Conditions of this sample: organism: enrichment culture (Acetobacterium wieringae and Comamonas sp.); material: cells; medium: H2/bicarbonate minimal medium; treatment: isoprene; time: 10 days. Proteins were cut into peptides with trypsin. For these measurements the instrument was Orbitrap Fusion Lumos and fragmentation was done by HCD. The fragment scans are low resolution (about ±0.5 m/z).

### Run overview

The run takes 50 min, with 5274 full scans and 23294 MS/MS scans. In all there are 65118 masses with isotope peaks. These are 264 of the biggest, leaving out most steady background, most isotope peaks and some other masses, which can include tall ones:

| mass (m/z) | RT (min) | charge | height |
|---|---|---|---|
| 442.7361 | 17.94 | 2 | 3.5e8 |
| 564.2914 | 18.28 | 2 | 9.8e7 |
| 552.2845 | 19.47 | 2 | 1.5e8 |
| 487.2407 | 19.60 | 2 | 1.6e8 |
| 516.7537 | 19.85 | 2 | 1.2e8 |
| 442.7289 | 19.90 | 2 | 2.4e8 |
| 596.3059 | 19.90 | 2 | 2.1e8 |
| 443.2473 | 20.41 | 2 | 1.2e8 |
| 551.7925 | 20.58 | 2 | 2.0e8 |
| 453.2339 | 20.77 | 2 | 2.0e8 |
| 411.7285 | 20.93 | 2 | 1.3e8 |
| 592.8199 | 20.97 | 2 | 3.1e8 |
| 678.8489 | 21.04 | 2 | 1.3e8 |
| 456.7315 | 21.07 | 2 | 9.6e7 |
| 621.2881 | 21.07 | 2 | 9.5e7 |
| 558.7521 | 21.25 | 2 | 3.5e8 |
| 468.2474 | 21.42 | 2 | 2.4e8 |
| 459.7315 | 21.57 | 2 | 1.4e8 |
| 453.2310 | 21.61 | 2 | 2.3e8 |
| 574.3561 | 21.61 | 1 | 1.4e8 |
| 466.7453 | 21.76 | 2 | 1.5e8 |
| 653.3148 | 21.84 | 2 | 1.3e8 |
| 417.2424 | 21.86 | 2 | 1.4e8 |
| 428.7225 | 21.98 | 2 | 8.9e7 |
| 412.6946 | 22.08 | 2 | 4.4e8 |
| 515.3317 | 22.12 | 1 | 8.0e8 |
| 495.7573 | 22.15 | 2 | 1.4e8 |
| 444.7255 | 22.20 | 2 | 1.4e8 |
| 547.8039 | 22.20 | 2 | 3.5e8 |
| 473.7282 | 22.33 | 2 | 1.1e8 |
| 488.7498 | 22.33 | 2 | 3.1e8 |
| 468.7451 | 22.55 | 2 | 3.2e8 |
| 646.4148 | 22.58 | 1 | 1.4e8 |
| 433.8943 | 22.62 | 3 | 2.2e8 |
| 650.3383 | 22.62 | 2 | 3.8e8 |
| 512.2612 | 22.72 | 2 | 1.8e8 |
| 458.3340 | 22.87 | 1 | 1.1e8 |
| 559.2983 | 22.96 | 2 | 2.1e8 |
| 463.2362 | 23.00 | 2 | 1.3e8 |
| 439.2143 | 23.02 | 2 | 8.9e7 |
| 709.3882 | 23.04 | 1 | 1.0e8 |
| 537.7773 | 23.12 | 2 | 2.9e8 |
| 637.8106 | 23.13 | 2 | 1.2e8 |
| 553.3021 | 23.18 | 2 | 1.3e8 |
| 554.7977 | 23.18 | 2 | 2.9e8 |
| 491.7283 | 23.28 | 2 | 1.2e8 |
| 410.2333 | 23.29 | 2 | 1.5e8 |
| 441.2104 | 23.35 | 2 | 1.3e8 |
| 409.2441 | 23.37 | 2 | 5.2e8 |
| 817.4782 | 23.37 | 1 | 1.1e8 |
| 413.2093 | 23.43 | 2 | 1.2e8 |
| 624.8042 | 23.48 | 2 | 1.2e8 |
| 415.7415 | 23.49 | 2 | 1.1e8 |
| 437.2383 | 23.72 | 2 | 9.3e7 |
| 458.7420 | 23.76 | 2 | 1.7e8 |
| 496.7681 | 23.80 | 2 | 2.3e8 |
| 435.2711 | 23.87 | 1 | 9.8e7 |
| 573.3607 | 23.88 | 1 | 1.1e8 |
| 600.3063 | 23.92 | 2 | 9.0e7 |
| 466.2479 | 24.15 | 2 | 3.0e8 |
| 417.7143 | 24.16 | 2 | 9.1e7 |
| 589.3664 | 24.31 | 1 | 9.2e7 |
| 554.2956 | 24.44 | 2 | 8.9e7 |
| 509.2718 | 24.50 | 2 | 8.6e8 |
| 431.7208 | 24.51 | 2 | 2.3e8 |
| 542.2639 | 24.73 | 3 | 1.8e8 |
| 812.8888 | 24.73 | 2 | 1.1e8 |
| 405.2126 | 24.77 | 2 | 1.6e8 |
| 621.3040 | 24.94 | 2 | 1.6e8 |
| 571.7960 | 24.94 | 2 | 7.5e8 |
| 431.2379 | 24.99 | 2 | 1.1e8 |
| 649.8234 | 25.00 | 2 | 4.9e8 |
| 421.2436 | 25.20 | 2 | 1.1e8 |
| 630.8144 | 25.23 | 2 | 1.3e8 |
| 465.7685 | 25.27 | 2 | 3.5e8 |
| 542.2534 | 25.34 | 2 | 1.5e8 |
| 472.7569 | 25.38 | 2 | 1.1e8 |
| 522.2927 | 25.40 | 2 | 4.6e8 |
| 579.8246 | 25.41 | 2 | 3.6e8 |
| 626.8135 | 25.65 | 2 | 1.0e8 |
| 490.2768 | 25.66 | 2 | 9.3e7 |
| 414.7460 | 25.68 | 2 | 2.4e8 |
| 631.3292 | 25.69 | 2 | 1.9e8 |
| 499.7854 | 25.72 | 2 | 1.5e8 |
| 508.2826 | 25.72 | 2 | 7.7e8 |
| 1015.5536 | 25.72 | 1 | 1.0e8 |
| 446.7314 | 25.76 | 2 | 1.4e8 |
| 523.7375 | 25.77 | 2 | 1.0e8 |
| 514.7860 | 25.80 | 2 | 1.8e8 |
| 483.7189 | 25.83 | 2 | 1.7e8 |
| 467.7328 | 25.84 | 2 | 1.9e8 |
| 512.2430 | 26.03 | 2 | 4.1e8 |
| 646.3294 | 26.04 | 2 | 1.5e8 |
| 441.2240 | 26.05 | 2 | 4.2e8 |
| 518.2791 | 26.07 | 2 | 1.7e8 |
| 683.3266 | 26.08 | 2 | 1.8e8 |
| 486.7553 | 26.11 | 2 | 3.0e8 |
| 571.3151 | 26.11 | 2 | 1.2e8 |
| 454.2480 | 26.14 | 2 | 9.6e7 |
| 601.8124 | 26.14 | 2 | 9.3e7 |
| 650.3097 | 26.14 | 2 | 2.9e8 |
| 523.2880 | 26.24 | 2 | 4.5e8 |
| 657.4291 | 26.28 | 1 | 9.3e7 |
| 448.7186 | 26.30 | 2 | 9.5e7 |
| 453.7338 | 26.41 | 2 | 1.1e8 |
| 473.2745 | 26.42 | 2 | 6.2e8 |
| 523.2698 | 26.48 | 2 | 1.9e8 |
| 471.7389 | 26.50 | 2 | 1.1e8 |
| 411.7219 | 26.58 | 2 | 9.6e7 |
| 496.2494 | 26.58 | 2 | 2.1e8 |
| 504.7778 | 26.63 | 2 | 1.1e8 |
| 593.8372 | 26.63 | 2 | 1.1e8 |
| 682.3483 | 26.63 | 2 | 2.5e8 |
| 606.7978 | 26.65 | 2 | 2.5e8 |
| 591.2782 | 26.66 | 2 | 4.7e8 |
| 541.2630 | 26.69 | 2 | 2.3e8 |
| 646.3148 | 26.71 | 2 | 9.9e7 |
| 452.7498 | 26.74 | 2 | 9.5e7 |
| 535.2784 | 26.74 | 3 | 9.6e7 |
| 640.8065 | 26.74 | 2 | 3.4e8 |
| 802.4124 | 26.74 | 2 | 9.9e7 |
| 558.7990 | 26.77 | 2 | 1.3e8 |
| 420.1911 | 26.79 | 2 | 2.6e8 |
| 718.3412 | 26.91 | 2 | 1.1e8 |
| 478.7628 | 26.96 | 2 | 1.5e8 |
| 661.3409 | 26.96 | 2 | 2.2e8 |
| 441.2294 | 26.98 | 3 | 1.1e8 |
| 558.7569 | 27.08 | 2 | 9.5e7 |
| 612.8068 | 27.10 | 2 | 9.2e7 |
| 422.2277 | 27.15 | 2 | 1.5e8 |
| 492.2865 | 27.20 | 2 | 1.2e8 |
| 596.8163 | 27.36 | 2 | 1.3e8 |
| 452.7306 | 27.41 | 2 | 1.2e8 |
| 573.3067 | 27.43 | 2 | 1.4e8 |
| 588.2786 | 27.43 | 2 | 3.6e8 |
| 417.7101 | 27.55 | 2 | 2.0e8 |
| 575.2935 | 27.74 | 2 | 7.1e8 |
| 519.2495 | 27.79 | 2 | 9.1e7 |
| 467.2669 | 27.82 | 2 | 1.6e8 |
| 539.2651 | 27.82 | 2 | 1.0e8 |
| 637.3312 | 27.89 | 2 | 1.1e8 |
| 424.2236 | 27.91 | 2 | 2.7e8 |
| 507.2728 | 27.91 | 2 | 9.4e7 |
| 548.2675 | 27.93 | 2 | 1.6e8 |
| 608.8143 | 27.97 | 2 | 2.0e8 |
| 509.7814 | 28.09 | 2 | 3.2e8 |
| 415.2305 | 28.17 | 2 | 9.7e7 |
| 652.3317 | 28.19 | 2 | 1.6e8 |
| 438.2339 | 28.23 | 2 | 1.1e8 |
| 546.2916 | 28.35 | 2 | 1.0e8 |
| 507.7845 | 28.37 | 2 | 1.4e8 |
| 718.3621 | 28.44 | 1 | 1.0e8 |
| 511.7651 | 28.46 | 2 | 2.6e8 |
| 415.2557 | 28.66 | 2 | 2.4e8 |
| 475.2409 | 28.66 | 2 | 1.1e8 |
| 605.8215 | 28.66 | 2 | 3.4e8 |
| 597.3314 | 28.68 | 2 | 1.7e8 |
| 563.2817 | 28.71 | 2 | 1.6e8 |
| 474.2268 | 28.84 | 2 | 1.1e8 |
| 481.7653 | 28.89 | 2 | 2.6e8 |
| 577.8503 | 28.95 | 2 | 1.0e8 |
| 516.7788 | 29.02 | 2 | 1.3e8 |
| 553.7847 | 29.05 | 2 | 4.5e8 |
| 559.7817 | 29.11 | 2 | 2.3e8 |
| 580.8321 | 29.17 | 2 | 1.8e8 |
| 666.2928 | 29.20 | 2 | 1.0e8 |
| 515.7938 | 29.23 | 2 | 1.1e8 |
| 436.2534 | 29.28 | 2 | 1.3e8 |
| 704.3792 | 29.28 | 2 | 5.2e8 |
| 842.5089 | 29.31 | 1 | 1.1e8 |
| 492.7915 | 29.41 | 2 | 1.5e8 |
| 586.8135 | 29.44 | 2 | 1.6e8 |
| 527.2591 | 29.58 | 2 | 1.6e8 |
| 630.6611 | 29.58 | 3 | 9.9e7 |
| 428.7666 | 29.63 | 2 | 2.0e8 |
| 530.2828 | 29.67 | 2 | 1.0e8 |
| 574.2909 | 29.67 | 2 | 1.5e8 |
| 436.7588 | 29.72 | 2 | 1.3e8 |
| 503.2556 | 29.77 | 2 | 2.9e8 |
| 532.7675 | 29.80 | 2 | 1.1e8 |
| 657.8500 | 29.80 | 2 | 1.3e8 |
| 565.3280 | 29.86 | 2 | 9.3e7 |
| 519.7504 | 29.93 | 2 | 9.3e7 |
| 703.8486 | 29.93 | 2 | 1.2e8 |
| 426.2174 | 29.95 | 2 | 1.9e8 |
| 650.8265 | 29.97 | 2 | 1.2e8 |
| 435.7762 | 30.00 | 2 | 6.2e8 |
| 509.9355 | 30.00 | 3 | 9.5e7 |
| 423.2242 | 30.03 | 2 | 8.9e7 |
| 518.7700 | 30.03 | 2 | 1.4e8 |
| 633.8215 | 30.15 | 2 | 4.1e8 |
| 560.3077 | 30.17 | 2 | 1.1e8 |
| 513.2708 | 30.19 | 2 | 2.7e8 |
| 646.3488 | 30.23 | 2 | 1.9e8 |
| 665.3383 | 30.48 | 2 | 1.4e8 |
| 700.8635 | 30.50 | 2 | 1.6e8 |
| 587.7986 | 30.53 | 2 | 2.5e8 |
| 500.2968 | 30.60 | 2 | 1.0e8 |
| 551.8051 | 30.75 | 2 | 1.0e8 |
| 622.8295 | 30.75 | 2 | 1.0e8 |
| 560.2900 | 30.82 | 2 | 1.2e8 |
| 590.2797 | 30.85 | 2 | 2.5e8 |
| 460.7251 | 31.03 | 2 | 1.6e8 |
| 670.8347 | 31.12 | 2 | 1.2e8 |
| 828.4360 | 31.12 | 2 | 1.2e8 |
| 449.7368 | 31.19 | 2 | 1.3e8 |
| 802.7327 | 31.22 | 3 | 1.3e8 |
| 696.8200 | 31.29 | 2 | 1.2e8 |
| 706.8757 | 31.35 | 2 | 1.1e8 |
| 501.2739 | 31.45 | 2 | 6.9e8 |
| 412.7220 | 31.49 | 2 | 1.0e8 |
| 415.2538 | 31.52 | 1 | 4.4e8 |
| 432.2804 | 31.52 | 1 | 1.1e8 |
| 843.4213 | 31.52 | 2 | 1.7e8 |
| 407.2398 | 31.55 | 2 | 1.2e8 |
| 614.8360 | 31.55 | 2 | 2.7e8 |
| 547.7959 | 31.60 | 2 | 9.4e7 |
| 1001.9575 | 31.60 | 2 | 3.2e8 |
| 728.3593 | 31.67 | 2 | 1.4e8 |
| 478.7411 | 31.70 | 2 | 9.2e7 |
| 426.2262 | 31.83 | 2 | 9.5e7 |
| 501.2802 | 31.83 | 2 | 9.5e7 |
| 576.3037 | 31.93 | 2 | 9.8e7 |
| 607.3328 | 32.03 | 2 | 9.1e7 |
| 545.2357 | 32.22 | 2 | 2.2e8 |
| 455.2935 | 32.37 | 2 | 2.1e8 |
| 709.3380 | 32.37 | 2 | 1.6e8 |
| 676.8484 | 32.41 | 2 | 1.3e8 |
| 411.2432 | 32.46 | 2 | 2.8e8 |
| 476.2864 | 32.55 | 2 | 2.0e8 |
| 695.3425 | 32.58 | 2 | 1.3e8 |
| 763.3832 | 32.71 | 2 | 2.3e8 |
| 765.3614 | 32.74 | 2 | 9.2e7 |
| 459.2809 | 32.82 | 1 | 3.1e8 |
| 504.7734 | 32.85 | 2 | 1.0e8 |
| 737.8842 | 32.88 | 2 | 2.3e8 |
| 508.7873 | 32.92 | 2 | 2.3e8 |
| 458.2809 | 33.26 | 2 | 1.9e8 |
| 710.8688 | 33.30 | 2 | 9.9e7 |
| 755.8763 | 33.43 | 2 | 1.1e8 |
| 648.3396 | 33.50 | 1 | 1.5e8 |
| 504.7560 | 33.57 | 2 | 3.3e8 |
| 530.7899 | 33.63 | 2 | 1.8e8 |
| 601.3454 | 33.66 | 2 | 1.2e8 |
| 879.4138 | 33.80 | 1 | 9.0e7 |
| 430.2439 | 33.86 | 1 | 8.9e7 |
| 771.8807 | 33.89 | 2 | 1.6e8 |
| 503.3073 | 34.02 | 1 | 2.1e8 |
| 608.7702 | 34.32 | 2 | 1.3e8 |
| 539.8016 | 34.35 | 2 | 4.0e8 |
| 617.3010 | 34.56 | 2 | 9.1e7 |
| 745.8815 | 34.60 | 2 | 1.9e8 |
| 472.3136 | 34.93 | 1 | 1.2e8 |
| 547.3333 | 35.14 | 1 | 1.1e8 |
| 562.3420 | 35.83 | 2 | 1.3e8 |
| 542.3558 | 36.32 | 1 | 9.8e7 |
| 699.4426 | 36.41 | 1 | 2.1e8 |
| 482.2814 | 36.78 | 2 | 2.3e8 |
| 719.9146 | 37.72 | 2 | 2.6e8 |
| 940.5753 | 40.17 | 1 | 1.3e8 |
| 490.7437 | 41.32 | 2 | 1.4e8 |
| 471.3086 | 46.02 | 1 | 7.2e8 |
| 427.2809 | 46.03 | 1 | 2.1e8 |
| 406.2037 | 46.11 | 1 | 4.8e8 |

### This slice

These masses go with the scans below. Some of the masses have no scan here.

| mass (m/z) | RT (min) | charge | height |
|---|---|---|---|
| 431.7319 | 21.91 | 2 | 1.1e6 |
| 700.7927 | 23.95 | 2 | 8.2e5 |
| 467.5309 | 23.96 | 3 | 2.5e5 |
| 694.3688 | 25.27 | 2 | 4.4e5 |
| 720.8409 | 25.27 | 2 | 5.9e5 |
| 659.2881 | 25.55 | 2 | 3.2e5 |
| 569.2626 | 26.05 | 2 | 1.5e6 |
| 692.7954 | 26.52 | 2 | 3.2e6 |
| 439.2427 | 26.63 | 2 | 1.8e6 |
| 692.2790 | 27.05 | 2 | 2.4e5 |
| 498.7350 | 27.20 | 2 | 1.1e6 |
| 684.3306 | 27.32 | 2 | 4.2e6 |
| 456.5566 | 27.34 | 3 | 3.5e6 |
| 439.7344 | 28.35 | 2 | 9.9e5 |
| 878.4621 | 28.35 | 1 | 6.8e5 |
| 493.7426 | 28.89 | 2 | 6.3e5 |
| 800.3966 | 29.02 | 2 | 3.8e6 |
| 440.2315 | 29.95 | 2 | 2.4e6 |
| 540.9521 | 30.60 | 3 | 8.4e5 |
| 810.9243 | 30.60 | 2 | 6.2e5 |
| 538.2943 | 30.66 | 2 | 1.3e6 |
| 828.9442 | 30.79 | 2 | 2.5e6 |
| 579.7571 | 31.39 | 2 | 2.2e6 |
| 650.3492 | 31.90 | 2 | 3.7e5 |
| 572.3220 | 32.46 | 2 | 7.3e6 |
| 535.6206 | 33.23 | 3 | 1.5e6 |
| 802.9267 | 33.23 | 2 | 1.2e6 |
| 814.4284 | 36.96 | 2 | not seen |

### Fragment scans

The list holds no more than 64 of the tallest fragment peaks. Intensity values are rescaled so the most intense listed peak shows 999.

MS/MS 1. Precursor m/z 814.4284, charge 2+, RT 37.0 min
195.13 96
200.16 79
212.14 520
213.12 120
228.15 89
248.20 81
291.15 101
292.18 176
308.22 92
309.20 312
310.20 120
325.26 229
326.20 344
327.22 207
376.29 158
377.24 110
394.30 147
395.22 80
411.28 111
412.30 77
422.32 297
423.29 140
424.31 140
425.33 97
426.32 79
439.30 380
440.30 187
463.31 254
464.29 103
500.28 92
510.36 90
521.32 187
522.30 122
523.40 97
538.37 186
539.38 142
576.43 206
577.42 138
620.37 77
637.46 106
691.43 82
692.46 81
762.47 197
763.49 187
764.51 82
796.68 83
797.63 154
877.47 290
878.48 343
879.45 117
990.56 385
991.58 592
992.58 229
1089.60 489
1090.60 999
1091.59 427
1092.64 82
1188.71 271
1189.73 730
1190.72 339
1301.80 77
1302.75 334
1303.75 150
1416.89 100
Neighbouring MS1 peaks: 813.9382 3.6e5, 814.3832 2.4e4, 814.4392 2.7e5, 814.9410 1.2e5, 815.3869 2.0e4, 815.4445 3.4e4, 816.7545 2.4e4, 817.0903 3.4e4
Explained peaks: 248.20 y2; 376.29 y4; 463.31 y5; 576.43 y6; 691.43 y7; 762.47 y8; 877.47 y9; 439.30 y9^2; 990.56 y10; 1089.60 y11; 1188.71 y12; 1301.80 y13; 1416.89 y14; 212.14 b2; 327.22 b3; 440.30 b4; 539.38 b5; 195.13 b2-NH3; 309.20 b3-H2O; 422.32 b4-H2O; 521.32 b5-H2O; 620.37 b6-H2O; 464.29 y5 13C
Call: NPN(+0.98)LVVLDADLSGATK
Match probability: 0.70
Alternative assignments: none

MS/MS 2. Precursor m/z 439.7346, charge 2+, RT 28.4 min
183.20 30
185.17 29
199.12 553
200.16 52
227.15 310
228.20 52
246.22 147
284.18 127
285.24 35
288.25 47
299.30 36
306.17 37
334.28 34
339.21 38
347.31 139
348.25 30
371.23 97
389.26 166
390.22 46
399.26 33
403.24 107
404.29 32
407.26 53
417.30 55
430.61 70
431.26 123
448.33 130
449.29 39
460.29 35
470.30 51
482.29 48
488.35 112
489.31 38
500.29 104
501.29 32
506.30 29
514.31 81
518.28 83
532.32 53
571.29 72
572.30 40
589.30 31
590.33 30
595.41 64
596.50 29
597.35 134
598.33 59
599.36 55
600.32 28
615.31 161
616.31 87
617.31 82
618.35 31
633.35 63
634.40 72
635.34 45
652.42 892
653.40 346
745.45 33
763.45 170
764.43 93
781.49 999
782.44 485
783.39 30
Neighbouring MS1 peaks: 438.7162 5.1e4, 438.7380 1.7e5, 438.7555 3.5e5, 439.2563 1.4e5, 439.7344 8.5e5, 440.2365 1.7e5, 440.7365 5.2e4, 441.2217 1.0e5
Explained peaks: 246.22 y2; 347.31 y3; 448.33 y4; 595.41 y5; 652.42 y6; 781.49 y7; 227.15 b2; 284.18 b3; 532.32 b5; 633.35 b6; 634.40 y6-H2O; 763.45 y7-H2O; 514.31 b5-H2O; 615.31 b6-H2O; 199.12 a2; 403.24 a4; 449.29 y4 13C; 596.50 y5 13C; 616.31 b6-H2O 13C; 653.40 y6 13C; 782.44 y7 13C
Call: PEGFTTVK
Match probability: 0.99
Alternative assignments: none

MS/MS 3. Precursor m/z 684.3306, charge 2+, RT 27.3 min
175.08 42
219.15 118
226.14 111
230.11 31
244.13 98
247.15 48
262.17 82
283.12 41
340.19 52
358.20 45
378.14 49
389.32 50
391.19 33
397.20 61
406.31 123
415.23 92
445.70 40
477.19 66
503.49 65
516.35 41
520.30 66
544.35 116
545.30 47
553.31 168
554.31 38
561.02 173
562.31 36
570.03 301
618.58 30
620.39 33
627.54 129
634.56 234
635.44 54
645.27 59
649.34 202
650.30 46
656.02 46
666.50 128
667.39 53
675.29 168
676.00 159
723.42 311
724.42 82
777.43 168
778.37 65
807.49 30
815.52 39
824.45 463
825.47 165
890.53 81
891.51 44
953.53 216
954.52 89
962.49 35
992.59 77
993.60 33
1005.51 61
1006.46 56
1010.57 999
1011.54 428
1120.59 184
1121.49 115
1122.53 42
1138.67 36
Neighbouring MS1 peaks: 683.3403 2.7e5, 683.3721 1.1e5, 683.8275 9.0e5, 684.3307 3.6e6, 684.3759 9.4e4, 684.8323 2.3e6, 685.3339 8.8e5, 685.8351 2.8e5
Explained peaks: 175.08 y1; 262.17 y2; 406.31 y4; 553.31 y5; 666.50 y6; 723.42 y7; 824.45 y8; 953.53 y9; 1010.57 y10; 1138.67 y11; 570.03 y11^2; 627.54 y12^2; 656.02 y13^2; 230.11 b3; 358.20 b4; 415.23 b5; 544.35 b6; 645.27 b7; 815.52 b9; 962.49 b10; 244.13 y2-H2O; 389.32 y4-NH3; 649.34 y6-NH3; 807.49 y8-NH3; 992.59 y10-H2O; 1120.59 y11-H2O; 561.02 y11-H2O^2; 340.19 b4-H2O; 397.20 b5-H2O; 516.35 a6; 675.29 prec-H2O^2; 545.30 b6 13C; 554.31 y5 13C; 650.30 y6-NH3 13C; 667.39 y6 13C; 724.42 y7 13C; 825.47 y8 13C; 954.52 y9 13C; 1011.54 y10 13C; 1121.49 y11-H2O 13C
Call: GGDKGETGLFGSSR
Match probability: 0.99
Alternative assignments: none

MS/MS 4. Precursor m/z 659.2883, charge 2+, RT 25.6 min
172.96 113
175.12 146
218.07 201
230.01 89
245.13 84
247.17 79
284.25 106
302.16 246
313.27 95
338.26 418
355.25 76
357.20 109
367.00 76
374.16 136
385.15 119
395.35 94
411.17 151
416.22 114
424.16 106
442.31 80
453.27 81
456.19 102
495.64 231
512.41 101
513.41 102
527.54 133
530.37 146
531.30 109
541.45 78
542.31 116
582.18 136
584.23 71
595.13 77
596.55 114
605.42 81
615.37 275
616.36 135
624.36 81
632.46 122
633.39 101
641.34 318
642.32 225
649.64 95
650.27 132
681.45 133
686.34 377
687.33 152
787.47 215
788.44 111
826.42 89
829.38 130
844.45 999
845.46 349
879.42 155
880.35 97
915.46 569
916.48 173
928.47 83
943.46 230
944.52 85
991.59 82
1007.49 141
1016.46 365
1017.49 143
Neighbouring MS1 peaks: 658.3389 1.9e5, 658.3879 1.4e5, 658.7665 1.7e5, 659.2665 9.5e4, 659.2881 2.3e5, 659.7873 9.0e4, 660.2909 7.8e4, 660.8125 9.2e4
Explained peaks: 175.12 y1; 338.26 y2; 395.35 y3; 615.37 y5; 686.34 y6; 787.47 y7; 844.45 y8; 915.46 y9; 1016.46 y10; 172.96 b2; 302.16 b3; 541.45 y4-NH3; 826.42 y8-H2O; 385.15 b4-H2O; 456.19 b5-H2O; 650.27 prec-H2O^2; 616.36 y5 13C; 687.33 y6 13C; 788.44 y7 13C; 845.46 y8 13C; 916.48 y9 13C; 1017.49 y10 13C
Call: N(+0.98)GETAGTAGYGYR
Match probability: 0.98
Alternative assignments: none

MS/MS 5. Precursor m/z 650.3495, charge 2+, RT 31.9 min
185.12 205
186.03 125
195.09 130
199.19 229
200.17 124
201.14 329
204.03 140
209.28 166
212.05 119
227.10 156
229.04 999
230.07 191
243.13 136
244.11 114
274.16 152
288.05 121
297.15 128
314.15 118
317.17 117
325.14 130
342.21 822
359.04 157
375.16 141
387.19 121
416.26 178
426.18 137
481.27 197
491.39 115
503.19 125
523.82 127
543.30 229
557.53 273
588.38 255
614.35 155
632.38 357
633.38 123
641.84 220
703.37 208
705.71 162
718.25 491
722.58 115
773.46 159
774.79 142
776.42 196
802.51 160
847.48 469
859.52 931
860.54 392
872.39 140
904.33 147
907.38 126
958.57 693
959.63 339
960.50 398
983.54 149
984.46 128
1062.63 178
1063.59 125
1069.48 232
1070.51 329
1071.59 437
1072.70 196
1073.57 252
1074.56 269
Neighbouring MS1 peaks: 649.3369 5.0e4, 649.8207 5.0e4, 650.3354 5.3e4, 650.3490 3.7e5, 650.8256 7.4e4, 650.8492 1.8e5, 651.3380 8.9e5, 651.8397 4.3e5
Explained peaks: 204.03 y2; 317.17 y3; 416.26 y4; 588.38 y6; 703.37 y7; 802.51 y8; 859.52 y9; 958.57 y10; 1071.59 y11; 229.04 b2; 342.21 b3; 983.54 b10; 212.05 b2-NH3; 325.14 b3-NH3; 481.27 b5-NH3; 201.14 a2; 314.15 a3; 860.54 y9 13C; 959.63 y10 13C; 1072.70 y11 13C
Call: NNLVGVDGDVIGK
Match probability: 0.99
Alternative assignments: none

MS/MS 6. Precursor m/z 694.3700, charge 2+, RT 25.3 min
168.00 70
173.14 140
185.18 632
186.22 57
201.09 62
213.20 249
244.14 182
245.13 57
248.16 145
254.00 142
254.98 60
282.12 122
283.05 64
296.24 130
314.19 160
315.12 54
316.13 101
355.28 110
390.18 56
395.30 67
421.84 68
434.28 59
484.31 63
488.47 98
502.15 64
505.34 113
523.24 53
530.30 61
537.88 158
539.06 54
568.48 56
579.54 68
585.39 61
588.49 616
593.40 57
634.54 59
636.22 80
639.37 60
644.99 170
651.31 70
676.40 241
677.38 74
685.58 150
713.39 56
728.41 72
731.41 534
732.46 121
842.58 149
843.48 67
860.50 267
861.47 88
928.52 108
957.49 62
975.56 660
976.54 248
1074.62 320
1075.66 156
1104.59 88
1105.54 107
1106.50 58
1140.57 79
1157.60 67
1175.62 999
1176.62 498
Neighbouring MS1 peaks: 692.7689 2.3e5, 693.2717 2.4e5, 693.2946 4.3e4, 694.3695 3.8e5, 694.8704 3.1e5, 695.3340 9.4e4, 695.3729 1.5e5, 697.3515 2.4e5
Explained peaks: 248.16 y2; 505.34 y4; 731.41 y6; 860.50 y7; 975.56 y8; 488.47 y8^2; 1074.62 y9; 537.88 y9^2; 1175.62 y10; 588.49 y10^2; 644.99 y11^2; 213.20 b2; 314.19 b3; 1140.57 b10; 713.39 y6-H2O; 957.49 y8-H2O; 1157.60 y10-H2O; 296.24 b3-H2O; 395.30 b4-H2O; 639.37 b6-H2O; 185.18 a2; 685.58 prec-H2O^2; 732.46 y6 13C; 861.47 y7 13C; 976.54 y8 13C; 1075.66 y9 13C; 1176.62 y10 13C
Call: VITVDEPEKETK
Match probability: 0.99
Alternative assignments: none

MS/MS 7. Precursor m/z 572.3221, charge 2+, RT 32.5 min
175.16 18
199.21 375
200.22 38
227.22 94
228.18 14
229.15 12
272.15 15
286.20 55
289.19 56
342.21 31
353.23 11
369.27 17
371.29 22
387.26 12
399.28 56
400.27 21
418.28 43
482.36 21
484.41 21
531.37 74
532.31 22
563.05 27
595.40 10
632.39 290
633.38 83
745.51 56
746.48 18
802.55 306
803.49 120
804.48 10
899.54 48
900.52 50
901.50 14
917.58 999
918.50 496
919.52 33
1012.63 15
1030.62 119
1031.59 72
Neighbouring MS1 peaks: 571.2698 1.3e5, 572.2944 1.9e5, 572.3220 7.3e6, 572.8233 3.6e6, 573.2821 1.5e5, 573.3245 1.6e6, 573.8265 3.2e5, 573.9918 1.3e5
Explained peaks: 175.16 y1; 289.19 y2; 418.28 y3; 531.37 y4; 632.39 y5; 745.51 y6; 802.55 y7; 917.58 y8; 1030.62 y9; 227.22 b2; 342.21 b3; 399.28 b4; 899.54 y8-H2O; 900.52 y8-NH3; 1012.63 y9-H2O; 595.40 b6-H2O; 199.21 a2; 371.29 a4; 484.41 a5; 532.31 y4 13C; 633.38 y5 13C; 746.48 y6 13C; 803.49 y7 13C; 901.50 y8-NH3 13C; 918.50 y8 13C; 1031.59 y9 13C
Call: IIDGLTIENR
Match probability: 0.99
Alternative assignments: none

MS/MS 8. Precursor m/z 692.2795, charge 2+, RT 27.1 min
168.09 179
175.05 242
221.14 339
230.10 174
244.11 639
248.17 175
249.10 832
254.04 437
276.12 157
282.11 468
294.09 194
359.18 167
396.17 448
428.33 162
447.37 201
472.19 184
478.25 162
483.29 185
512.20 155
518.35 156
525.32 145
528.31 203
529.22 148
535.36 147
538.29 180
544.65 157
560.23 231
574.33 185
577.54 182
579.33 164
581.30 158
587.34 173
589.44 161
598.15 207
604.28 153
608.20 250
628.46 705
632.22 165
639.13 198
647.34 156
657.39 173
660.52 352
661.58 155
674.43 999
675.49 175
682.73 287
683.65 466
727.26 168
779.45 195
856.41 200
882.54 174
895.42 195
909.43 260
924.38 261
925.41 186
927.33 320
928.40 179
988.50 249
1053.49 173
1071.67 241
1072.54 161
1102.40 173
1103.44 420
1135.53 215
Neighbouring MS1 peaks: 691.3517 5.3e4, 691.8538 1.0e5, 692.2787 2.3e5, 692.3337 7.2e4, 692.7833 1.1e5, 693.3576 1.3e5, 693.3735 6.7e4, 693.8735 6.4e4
Explained peaks: 294.09 y2; 528.31 y4; 657.39 y5; 988.50 y8; 1135.53 y9; 249.10 b2; 396.17 b3; 483.29 b4; 598.15 b5; 727.26 b6; 856.41 b7; 927.33 b8; 276.12 y2-H2O; 581.30 b5-NH3; 909.43 b8-H2O; 221.14 a2; 683.65 prec-H2O^2; 928.40 b8 13C
Call: (-17.03)-QHFSDEEAYM(+15.99)K
Match probability: 0.99
Alternative assignments: none

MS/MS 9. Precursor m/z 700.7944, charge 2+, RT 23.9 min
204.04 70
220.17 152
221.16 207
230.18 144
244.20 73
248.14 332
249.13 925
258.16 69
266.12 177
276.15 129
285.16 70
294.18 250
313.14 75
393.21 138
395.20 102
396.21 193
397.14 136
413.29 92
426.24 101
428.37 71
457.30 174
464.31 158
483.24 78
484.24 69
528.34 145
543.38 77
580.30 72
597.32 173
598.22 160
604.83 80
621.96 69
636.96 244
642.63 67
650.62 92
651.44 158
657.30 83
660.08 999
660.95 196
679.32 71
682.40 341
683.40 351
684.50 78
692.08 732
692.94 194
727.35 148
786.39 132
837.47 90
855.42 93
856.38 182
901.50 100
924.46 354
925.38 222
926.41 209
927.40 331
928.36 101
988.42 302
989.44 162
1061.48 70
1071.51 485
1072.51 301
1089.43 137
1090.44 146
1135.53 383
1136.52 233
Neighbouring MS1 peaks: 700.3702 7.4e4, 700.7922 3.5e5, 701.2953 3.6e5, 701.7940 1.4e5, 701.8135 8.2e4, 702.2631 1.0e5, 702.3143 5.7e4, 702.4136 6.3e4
Relative to scan 8, this peptide measures about 17.03 Da heavier. Shared peaks include scan 8's y2, y4, y5, y8 and y9. Shifted by that mass: that scan's b2 to 266.12, b3 to 413.29.
Explained peaks: 294.18 y2; 457.30 y3; 528.34 y4; 657.30 y5; 786.39 y6; 901.50 y7; 988.42 y8; 1135.53 y9; 636.96 y10^2; 266.12 b2; 413.29 b3; 276.15 y2-H2O; 248.14 b2-H2O; 249.13 b2-NH3; 395.20 b3-H2O; 396.21 b3-NH3; 483.24 b4-NH3; 597.32 b5-H2O; 727.35 b6-NH3; 855.42 b7-H2O; 856.38 b7-NH3; 927.40 b8-NH3; 1089.43 b9-H2O; 1090.44 b9-NH3; 692.08 prec-H2O^2; 928.36 b8-NH3 13C; 989.44 y8 13C; 1136.52 y9 13C
Call: QHFSDEEAYM(+15.99)K
Match probability: 0.99
Alternative assignments: none

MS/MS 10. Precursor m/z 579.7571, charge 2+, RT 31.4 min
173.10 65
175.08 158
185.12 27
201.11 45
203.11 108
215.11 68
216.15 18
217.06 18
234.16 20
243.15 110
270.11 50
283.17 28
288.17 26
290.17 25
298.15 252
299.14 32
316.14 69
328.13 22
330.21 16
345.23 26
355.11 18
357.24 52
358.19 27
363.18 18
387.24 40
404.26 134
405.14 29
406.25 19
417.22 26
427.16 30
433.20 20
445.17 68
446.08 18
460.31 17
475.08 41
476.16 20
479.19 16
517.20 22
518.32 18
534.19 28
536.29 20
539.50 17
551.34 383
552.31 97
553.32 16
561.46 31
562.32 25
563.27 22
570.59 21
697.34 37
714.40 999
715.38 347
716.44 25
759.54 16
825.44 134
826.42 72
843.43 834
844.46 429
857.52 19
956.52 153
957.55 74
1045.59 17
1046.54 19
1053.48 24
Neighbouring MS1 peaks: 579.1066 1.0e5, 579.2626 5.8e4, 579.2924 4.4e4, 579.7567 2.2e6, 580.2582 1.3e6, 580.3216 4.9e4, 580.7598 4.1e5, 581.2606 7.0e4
Explained peaks: 290.17 y2; 404.26 y3; 551.34 y4; 714.40 y5; 843.43 y6; 956.52 y7; 203.11 b2; 316.14 b3; 445.17 b4; 387.24 y3-NH3; 534.19 y4-NH3; 697.34 y5-NH3; 825.44 y6-H2O; 185.12 b2-H2O; 298.15 b3-H2O; 427.16 b4-H2O; 288.17 a3; 417.22 a4; 175.08 y1 or a2; 405.14 y3 13C; 446.08 b4 13C; 552.31 y4 13C; 715.38 y5 13C; 844.46 y6 13C; 957.55 y7 13C
Call: DSLEYFNDR
Match probability: 0.99
Alternative assignments: none

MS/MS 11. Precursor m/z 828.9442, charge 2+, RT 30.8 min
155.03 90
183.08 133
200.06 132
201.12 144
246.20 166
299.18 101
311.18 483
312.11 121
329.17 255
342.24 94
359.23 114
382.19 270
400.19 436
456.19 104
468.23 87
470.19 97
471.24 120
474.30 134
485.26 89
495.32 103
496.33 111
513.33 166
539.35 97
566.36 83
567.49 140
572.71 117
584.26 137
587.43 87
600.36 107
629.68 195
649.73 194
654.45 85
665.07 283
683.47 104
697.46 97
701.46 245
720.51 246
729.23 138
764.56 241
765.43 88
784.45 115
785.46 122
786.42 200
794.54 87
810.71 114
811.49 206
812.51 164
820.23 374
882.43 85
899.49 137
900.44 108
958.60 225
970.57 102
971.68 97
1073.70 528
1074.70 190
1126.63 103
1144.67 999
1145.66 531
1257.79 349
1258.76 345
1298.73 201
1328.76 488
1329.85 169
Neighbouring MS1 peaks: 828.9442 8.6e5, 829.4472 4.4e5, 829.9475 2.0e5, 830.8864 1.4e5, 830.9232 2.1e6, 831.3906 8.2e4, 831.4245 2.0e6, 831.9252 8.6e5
Explained peaks: 246.20 y2; 359.23 y3; 474.30 y4; 587.43 y5; 701.46 y6; 958.60 y8; 1073.70 y9; 1144.67 y10; 1257.79 y11; 629.68 y11^2; 1328.76 y12; 665.07 y12^2; 729.23 y13^2; 764.56 y14^2; 201.12 b2; 329.17 b3; 400.19 b4; 513.33 b5; 584.26 b6; 1298.73 b12; 342.24 y3-NH3; 683.47 y6-H2O; 1126.63 y10-H2O; 183.08 b2-H2O; 311.18 b3-H2O; 382.19 b4-H2O; 495.32 b5-H2O; 496.33 b5-NH3; 566.36 b6-H2O; 485.26 a5; 820.23 prec-H2O^2; 1074.70 y9 13C; 1145.66 y10 13C; 1258.76 y11 13C; 1329.85 y12 13C
Call: EAQALADEKNLDLVK
Match probability: 0.99
Alternative assignments: none

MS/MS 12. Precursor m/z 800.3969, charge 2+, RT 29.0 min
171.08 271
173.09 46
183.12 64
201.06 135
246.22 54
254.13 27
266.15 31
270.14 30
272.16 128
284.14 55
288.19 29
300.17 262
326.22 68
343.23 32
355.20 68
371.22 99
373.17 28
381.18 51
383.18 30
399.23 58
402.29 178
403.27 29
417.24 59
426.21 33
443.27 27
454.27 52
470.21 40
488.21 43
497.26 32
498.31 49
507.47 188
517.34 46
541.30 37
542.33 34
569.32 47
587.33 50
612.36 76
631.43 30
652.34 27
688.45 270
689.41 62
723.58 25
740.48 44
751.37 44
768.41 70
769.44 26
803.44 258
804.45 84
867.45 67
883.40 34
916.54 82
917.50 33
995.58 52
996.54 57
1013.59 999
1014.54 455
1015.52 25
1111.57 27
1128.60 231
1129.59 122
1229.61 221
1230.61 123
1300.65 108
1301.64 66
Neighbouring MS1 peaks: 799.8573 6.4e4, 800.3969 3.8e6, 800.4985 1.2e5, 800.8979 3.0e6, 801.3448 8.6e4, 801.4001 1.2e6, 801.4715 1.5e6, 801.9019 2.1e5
Explained peaks: 246.22 y2; 402.29 y4; 517.34 y5; 631.43 y6; 688.45 y7; 803.44 y8; 916.54 y9; 1013.59 y10; 507.47 y10^2; 1128.60 y11; 1229.61 y12; 1300.65 y13; 171.08 b2; 300.17 b3; 371.22 b4; 587.33 b6; 995.58 y10-H2O; 996.54 y10-NH3; 1111.57 y11-NH3; 454.27 b5-H2O; 569.32 b6-H2O; 272.16 a3; 343.23 a4; 403.27 y4 13C; 689.41 y7 13C; 804.45 y8 13C; 917.50 y9 13C; 1014.54 y10 13C; 1129.59 y11 13C; 1230.61 y12 13C; 1301.64 y13 13C
Call: VAEATDPIDGNDGVVK
Match probability: 0.99
Alternative assignments: none

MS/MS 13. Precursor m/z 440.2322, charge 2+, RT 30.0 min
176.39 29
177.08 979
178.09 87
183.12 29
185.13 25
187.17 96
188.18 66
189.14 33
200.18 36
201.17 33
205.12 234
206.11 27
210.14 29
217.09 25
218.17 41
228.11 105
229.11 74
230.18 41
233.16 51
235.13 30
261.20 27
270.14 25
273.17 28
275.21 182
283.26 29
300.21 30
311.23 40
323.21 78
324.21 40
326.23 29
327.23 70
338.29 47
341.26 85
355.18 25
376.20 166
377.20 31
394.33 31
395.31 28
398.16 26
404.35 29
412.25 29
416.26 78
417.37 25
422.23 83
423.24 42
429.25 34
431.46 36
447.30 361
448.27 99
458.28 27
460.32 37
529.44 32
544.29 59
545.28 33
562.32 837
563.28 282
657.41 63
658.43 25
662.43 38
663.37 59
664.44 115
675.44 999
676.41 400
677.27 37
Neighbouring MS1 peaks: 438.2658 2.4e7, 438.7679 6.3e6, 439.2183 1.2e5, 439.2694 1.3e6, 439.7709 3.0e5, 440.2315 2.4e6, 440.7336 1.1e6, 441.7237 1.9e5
Explained peaks: 218.17 y2; 275.21 y3; 376.20 y4; 447.30 y5; 562.32 y6; 675.44 y7; 205.12 b2; 662.43 b7; 200.18 y2-H2O; 429.25 y5-H2O; 544.29 y6-H2O; 657.41 y7-H2O; 187.17 b2-H2O; 300.21 b3-H2O; 177.08 a2; 377.20 y4 13C; 448.27 y5 13C; 563.28 y6 13C; 676.41 y7 13C
Call: GFLDATGAK
Match probability: 0.99
Alternative assignments: none

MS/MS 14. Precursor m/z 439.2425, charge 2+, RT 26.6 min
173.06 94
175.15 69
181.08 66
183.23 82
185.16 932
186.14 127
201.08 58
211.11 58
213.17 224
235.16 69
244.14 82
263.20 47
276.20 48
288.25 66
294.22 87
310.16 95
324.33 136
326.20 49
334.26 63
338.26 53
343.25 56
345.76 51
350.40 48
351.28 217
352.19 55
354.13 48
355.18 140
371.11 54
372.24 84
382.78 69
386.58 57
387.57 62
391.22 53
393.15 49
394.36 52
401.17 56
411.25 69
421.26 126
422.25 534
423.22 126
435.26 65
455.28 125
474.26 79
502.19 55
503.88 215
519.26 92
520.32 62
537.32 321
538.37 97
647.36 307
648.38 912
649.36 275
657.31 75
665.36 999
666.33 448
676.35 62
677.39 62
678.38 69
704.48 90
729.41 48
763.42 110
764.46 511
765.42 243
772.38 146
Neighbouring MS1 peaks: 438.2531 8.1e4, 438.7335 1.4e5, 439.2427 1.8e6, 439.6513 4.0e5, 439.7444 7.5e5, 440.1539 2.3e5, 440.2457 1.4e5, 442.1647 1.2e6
Explained peaks: 294.22 y2; 351.28 y3; 422.25 y4; 537.32 y5; 665.36 y6; 764.46 y7; 382.78 y7^2; 213.17 b2; 276.20 y2-H2O; 334.26 y3-NH3; 519.26 y5-H2O; 648.38 y6-NH3; 185.16 a2; 324.33 b3-NH3 or y6-H2O^2; 352.19 y3 13C; 423.22 y4 13C; 538.37 y5 13C; 649.36 y6-NH3 13C; 666.33 y6 13C; 765.42 y7 13C
Call: LVQDAGFK
Match probability: 0.95
Alternative assignments: none

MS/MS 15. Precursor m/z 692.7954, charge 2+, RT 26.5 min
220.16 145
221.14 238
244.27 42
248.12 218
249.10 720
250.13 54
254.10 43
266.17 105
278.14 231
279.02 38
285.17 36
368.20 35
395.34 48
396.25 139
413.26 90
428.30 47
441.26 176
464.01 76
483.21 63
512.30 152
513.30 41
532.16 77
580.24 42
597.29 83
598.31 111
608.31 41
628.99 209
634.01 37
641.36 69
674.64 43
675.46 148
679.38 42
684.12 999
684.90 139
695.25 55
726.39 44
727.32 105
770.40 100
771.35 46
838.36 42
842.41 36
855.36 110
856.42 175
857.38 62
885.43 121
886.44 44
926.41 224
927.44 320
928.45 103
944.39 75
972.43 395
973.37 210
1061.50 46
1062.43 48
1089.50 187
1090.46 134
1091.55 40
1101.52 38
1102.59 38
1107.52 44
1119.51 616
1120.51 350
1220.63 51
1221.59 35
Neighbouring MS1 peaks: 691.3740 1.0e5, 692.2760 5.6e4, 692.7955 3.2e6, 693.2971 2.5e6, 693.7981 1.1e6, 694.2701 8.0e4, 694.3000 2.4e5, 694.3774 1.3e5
Against scan 9, the neutral mass is about 16.00 Da lighter. The peaks in common include that scan's b2 and b3. Shifted by that mass: scan 9's y2 to 278.14, y3 to 441.26, y4 to 512.30, y5 to 641.36, y6 to 770.40.
Explained peaks: 278.14 y2; 441.26 y3; 512.30 y4; 641.36 y5; 770.40 y6; 885.43 y7; 972.43 y8; 1119.51 y9; 628.99 y10^2; 266.17 b2; 413.26 b3; 944.39 b8; 1107.52 b9; 1101.52 y9-H2O; 248.12 b2-H2O; 249.10 b2-NH3; 395.34 b3-H2O; 396.25 b3-NH3; 483.21 b4-NH3; 597.29 b5-H2O; 598.31 b5-NH3; 726.39 b6-H2O; 727.32 b6-NH3; 855.36 b7-H2O; 856.42 b7-NH3; 926.41 b8-H2O; 927.44 b8-NH3; 1089.50 b9-H2O; 1220.63 b10-H2O; 684.12 prec-H2O^2; 513.30 y4 13C; 771.35 y6 13C; 857.38 b7-NH3 13C; 886.44 y7 13C; 928.45 b8-NH3 13C; 973.37 y8 13C; 1120.51 y9 13C
Call: QHFSDEEAYMK
Match probability: 0.99
Alternative assignments: none

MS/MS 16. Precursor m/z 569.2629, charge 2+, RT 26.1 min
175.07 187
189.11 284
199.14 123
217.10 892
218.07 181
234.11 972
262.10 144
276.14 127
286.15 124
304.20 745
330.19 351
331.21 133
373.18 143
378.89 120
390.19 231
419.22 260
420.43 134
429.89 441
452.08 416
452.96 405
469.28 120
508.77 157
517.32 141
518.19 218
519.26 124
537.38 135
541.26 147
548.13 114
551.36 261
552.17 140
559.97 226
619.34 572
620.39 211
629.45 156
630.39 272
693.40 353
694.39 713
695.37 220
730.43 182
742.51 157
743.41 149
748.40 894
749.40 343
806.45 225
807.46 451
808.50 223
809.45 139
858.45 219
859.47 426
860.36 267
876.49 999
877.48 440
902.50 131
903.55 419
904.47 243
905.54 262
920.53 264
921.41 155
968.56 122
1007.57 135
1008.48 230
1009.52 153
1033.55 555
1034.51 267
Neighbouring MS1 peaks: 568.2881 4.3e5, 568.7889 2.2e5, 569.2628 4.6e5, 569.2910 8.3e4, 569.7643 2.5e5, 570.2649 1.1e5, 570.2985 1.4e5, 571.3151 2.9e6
Explained peaks: 175.07 y1; 304.20 y2; 419.22 y3; 518.19 y4; 619.34 y5; 748.40 y6; 876.49 y7; 262.10 b2; 390.19 b3; 286.15 y2-H2O; 858.45 y7-H2O; 373.18 b3-NH3; 234.11 a2; 749.40 y6 13C; 877.48 y7 13C
Call: NFQETVDER
Match probability: 0.99
Alternative assignments: none

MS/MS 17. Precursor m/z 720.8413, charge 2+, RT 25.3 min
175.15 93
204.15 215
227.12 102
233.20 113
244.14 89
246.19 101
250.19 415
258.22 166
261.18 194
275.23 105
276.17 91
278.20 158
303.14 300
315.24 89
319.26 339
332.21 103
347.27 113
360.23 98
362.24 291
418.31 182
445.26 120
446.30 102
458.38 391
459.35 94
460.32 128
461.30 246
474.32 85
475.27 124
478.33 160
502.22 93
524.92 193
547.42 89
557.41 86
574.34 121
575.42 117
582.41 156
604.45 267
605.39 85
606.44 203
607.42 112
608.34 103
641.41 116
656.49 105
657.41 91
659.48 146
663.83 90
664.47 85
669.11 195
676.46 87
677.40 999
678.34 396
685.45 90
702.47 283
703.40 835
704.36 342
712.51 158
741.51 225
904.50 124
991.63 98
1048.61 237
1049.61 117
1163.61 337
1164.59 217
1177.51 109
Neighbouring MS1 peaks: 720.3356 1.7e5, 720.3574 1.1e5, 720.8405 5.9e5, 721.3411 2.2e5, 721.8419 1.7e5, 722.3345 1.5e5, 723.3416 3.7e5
Explained peaks: 246.19 y2; 347.27 y3; 547.42 y5; 604.45 y6; 303.14 y6^2; 741.51 y7; 904.50 y8; 991.63 y9; 1048.61 y10; 524.92 y10^2; 1163.61 y11; 582.41 y11^2; 663.83 y12^2; 278.20 b2; 261.18 b2-NH3; 1177.51 b11-H2O; 250.19 a2; 605.39 y6 13C; 1049.61 y10 13C; 1164.59 y11 13C
Call: NYDGSYHGTVTVK
Match probability: 0.99
Alternative assignments: none

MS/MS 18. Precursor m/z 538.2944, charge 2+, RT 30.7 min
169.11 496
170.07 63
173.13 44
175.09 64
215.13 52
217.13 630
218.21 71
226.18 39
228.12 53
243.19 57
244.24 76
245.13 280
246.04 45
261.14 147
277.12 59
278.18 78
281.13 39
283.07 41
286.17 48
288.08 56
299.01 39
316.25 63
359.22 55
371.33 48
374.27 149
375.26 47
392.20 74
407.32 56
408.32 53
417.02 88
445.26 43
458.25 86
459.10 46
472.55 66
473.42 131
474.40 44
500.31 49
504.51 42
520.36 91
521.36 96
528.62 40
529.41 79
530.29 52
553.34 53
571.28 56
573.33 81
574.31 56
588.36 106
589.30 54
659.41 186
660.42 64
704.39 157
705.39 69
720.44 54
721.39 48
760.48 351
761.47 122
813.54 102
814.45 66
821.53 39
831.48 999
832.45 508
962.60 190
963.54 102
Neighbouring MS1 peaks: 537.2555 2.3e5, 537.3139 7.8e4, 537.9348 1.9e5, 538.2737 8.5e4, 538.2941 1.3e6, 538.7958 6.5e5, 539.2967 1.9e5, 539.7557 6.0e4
Explained peaks: 261.14 y2; 374.27 y3; 473.42 y4; 588.36 y5; 659.41 y6; 760.48 y7; 831.48 y8; 962.60 y9; 245.13 b2; 316.25 b3; 243.19 y2-H2O; 244.24 y2-NH3; 571.28 y5-NH3; 813.54 y8-H2O; 217.13 a2; 375.26 y3 13C; 474.40 y4 13C; 589.30 y5 13C; 660.42 y6 13C; 761.47 y7 13C; 832.45 y8 13C; 963.54 y9 13C
Call: LMATADVLNK
Match probability: 0.99
Alternative assignments: none

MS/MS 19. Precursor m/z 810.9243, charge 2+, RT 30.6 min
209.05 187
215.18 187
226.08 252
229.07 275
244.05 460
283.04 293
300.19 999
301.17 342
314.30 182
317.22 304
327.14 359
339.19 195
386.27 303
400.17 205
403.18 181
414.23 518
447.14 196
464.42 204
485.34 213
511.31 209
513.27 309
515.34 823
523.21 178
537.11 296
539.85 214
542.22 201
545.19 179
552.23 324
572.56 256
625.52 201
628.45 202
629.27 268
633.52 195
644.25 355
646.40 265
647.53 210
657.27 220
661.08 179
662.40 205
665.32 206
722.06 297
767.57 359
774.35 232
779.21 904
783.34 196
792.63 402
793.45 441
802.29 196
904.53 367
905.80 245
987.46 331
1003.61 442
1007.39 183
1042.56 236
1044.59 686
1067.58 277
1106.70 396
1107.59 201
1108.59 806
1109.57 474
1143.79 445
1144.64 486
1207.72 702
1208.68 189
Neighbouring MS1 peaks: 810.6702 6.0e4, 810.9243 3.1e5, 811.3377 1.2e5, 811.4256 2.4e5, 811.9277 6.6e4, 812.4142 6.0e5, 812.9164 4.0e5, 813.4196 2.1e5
Explained peaks: 317.22 y3; 515.34 y5; 662.40 y6; 904.53 y10; 1108.59 y12; 1207.72 y13; 661.08 y14^2; 244.05 b2; 414.23 b4; 513.27 b5; 774.35 b8; 1106.70 b12; 226.08 b2-H2O; 386.27 a4; 485.34 a5; 1107.59 b12 13C; 1109.57 y12 13C; 1208.68 y13 13C
Call: DKGIVGM(+15.99)GGAGFPTAVK
Match probability: 0.99
Alternative assignments: none

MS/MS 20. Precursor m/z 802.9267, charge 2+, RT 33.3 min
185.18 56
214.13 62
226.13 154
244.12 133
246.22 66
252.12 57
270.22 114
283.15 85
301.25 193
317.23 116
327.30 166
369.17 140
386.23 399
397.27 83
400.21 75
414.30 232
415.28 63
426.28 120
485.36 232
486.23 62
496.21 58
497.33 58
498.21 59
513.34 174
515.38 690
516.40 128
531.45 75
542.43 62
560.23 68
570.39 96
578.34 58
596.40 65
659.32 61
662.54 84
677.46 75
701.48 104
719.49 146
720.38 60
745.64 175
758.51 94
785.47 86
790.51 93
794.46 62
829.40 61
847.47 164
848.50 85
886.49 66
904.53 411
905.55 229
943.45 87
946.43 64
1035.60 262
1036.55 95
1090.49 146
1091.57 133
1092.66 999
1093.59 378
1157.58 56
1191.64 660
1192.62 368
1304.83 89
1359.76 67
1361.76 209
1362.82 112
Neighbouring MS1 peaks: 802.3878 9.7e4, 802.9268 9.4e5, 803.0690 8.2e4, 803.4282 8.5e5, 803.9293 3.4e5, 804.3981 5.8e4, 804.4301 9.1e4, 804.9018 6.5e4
Against scan 19, this peptide measures about 16.00 Da lighter. The peaks in common include that scan's b2, b4, b5, y3, y5, y6 and y10. Shifted by that mass: scan 19's b8 to 758.51, b12 to 1090.49, y12 to 1092.66, y13 to 1191.64.
Explained peaks: 246.22 y2; 317.23 y3; 515.38 y5; 662.54 y6; 719.49 y7; 790.51 y8; 847.47 y9; 904.53 y10; 1035.60 y11; 1092.66 y12; 1191.64 y13; 596.40 y13^2; 1304.83 y14; 1361.76 y15; 745.64 y16^2; 244.12 b2; 301.25 b3; 414.30 b4; 513.34 b5; 570.39 b6; 758.51 b8; 943.45 b11; 1090.49 b12; 1359.76 b15; 400.21 y4-H2O; 497.33 y5-H2O; 829.40 y9-H2O; 226.13 b2-H2O; 283.15 b3-H2O; 397.27 b4-NH3; 496.21 b5-NH3; 386.23 a4; 485.36 a5; 542.43 a6; 701.48 b7 or y7-H2O; 415.28 b4 13C; 516.40 y5 13C; 720.38 y7 13C; 848.50 y9 13C; 905.55 y10 13C; 1036.55 y11 13C; 1093.59 y12 13C; 1192.62 y13 13C; 1362.82 y15 13C
Call: DKGIVGMGGAGFPTAVK
Match probability: 0.99
Alternative assignments: none

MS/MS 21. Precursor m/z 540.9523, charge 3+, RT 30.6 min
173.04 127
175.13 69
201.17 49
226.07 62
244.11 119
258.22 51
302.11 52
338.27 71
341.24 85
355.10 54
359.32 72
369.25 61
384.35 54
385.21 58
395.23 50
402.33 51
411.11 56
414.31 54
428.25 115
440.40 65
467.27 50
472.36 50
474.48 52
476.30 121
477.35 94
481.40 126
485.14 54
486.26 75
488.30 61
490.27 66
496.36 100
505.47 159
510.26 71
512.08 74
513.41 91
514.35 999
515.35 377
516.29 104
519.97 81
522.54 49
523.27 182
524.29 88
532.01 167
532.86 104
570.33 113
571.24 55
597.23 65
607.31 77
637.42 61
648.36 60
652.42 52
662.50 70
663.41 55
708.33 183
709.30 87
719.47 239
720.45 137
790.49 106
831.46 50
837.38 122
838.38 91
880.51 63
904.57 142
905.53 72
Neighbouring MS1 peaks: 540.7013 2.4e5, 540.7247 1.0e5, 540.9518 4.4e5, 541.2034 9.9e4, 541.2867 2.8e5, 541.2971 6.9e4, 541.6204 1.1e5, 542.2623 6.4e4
The same neutral mass as scan 19, in a different charge state and at about the same time. Recurring here: that scan's b2, b4, b5, y5, y6 and y10.
Explained peaks: 515.35 y5; 258.22 y5^2; 662.50 y6; 719.47 y7; 790.49 y8; 904.57 y10; 244.11 b2; 414.31 b4; 513.41 b5; 570.33 b6; 831.46 b9; 496.36 b5-NH3; 516.29 y5 13C; 571.24 b6 13C; 720.45 y7 13C; 905.53 y10 13C
Call: DKGIVGM(+15.99)GGAGFPTAVK
Match probability: 0.99
Alternative assignments: none

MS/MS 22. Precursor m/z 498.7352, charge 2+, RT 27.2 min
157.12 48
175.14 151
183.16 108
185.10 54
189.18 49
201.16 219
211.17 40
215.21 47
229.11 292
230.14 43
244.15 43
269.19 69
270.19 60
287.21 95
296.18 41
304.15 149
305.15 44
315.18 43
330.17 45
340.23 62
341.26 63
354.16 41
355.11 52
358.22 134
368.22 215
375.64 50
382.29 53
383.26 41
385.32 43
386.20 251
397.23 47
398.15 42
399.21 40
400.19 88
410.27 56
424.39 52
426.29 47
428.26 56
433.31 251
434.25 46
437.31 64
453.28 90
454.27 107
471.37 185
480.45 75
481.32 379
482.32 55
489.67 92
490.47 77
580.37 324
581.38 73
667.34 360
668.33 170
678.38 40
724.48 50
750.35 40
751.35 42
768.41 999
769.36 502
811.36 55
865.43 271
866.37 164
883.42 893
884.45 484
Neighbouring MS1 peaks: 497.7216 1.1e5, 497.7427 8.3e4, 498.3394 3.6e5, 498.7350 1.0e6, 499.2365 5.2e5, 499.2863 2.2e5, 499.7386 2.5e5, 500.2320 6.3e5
Explained peaks: 175.14 y1; 304.15 y2; 433.31 y3; 580.37 y4; 667.34 y5; 768.41 y6; 883.42 y7; 229.11 b2; 330.17 b3; 157.12 y1-H2O; 287.21 y2-NH3; 750.35 y6-H2O; 751.35 y6-NH3; 865.43 y7-H2O; 211.17 b2-H2O; 201.16 a2; 489.67 prec-H2O^2; 434.25 y3 13C; 581.38 y4 13C; 668.33 y5 13C; 769.36 y6 13C; 884.45 y7 13C
Call: IDTSFEER
Match probability: 0.99
Alternative assignments: none

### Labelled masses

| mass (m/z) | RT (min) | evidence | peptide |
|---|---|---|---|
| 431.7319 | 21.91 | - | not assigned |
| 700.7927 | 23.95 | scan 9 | QHFSDEEAYM(+15.99)K |
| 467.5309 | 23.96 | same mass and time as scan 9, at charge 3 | QHFSDEEAYM(+15.99)K |
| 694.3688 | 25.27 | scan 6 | VITVDEPEKETK |
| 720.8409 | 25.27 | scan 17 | NYDGSYHGTVTVK |
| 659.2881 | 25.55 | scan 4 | N(+0.98)GETAGTAGYGYR |
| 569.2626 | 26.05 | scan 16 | NFQETVDER |
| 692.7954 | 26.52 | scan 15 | QHFSDEEAYMK |
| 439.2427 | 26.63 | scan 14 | LVQDAGFK |
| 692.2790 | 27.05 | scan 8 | (-17.03)-QHFSDEEAYM(+15.99)K |
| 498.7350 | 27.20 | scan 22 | IDTSFEER |
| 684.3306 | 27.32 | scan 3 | GGDKGETGLFGSSR |
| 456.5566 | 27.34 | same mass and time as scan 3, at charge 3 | GGDKGETGLFGSSR |
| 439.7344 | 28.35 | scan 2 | PEGFTTVK |
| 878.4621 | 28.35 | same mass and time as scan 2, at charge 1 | PEGFTTVK |
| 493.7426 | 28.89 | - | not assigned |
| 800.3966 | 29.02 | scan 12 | VAEATDPIDGNDGVVK |
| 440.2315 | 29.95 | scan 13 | GFLDATGAK |
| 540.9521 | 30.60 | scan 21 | DKGIVGM(+15.99)GGAGFPTAVK |
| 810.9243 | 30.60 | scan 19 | DKGIVGM(+15.99)GGAGFPTAVK |
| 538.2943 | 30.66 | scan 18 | LMATADVLNK |
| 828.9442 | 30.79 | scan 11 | EAQALADEKNLDLVK |
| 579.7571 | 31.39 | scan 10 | DSLEYFNDR |
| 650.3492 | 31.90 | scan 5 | NNLVGVDGDVIGK |
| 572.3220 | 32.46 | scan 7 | IIDGLTIENR |
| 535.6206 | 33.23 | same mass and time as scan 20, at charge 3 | DKGIVGMGGAGFPTAVK |
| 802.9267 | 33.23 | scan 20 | DKGIVGMGGAGFPTAVK |
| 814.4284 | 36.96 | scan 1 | NPN(+0.98)LVVLDADLSGATK (uncertain) |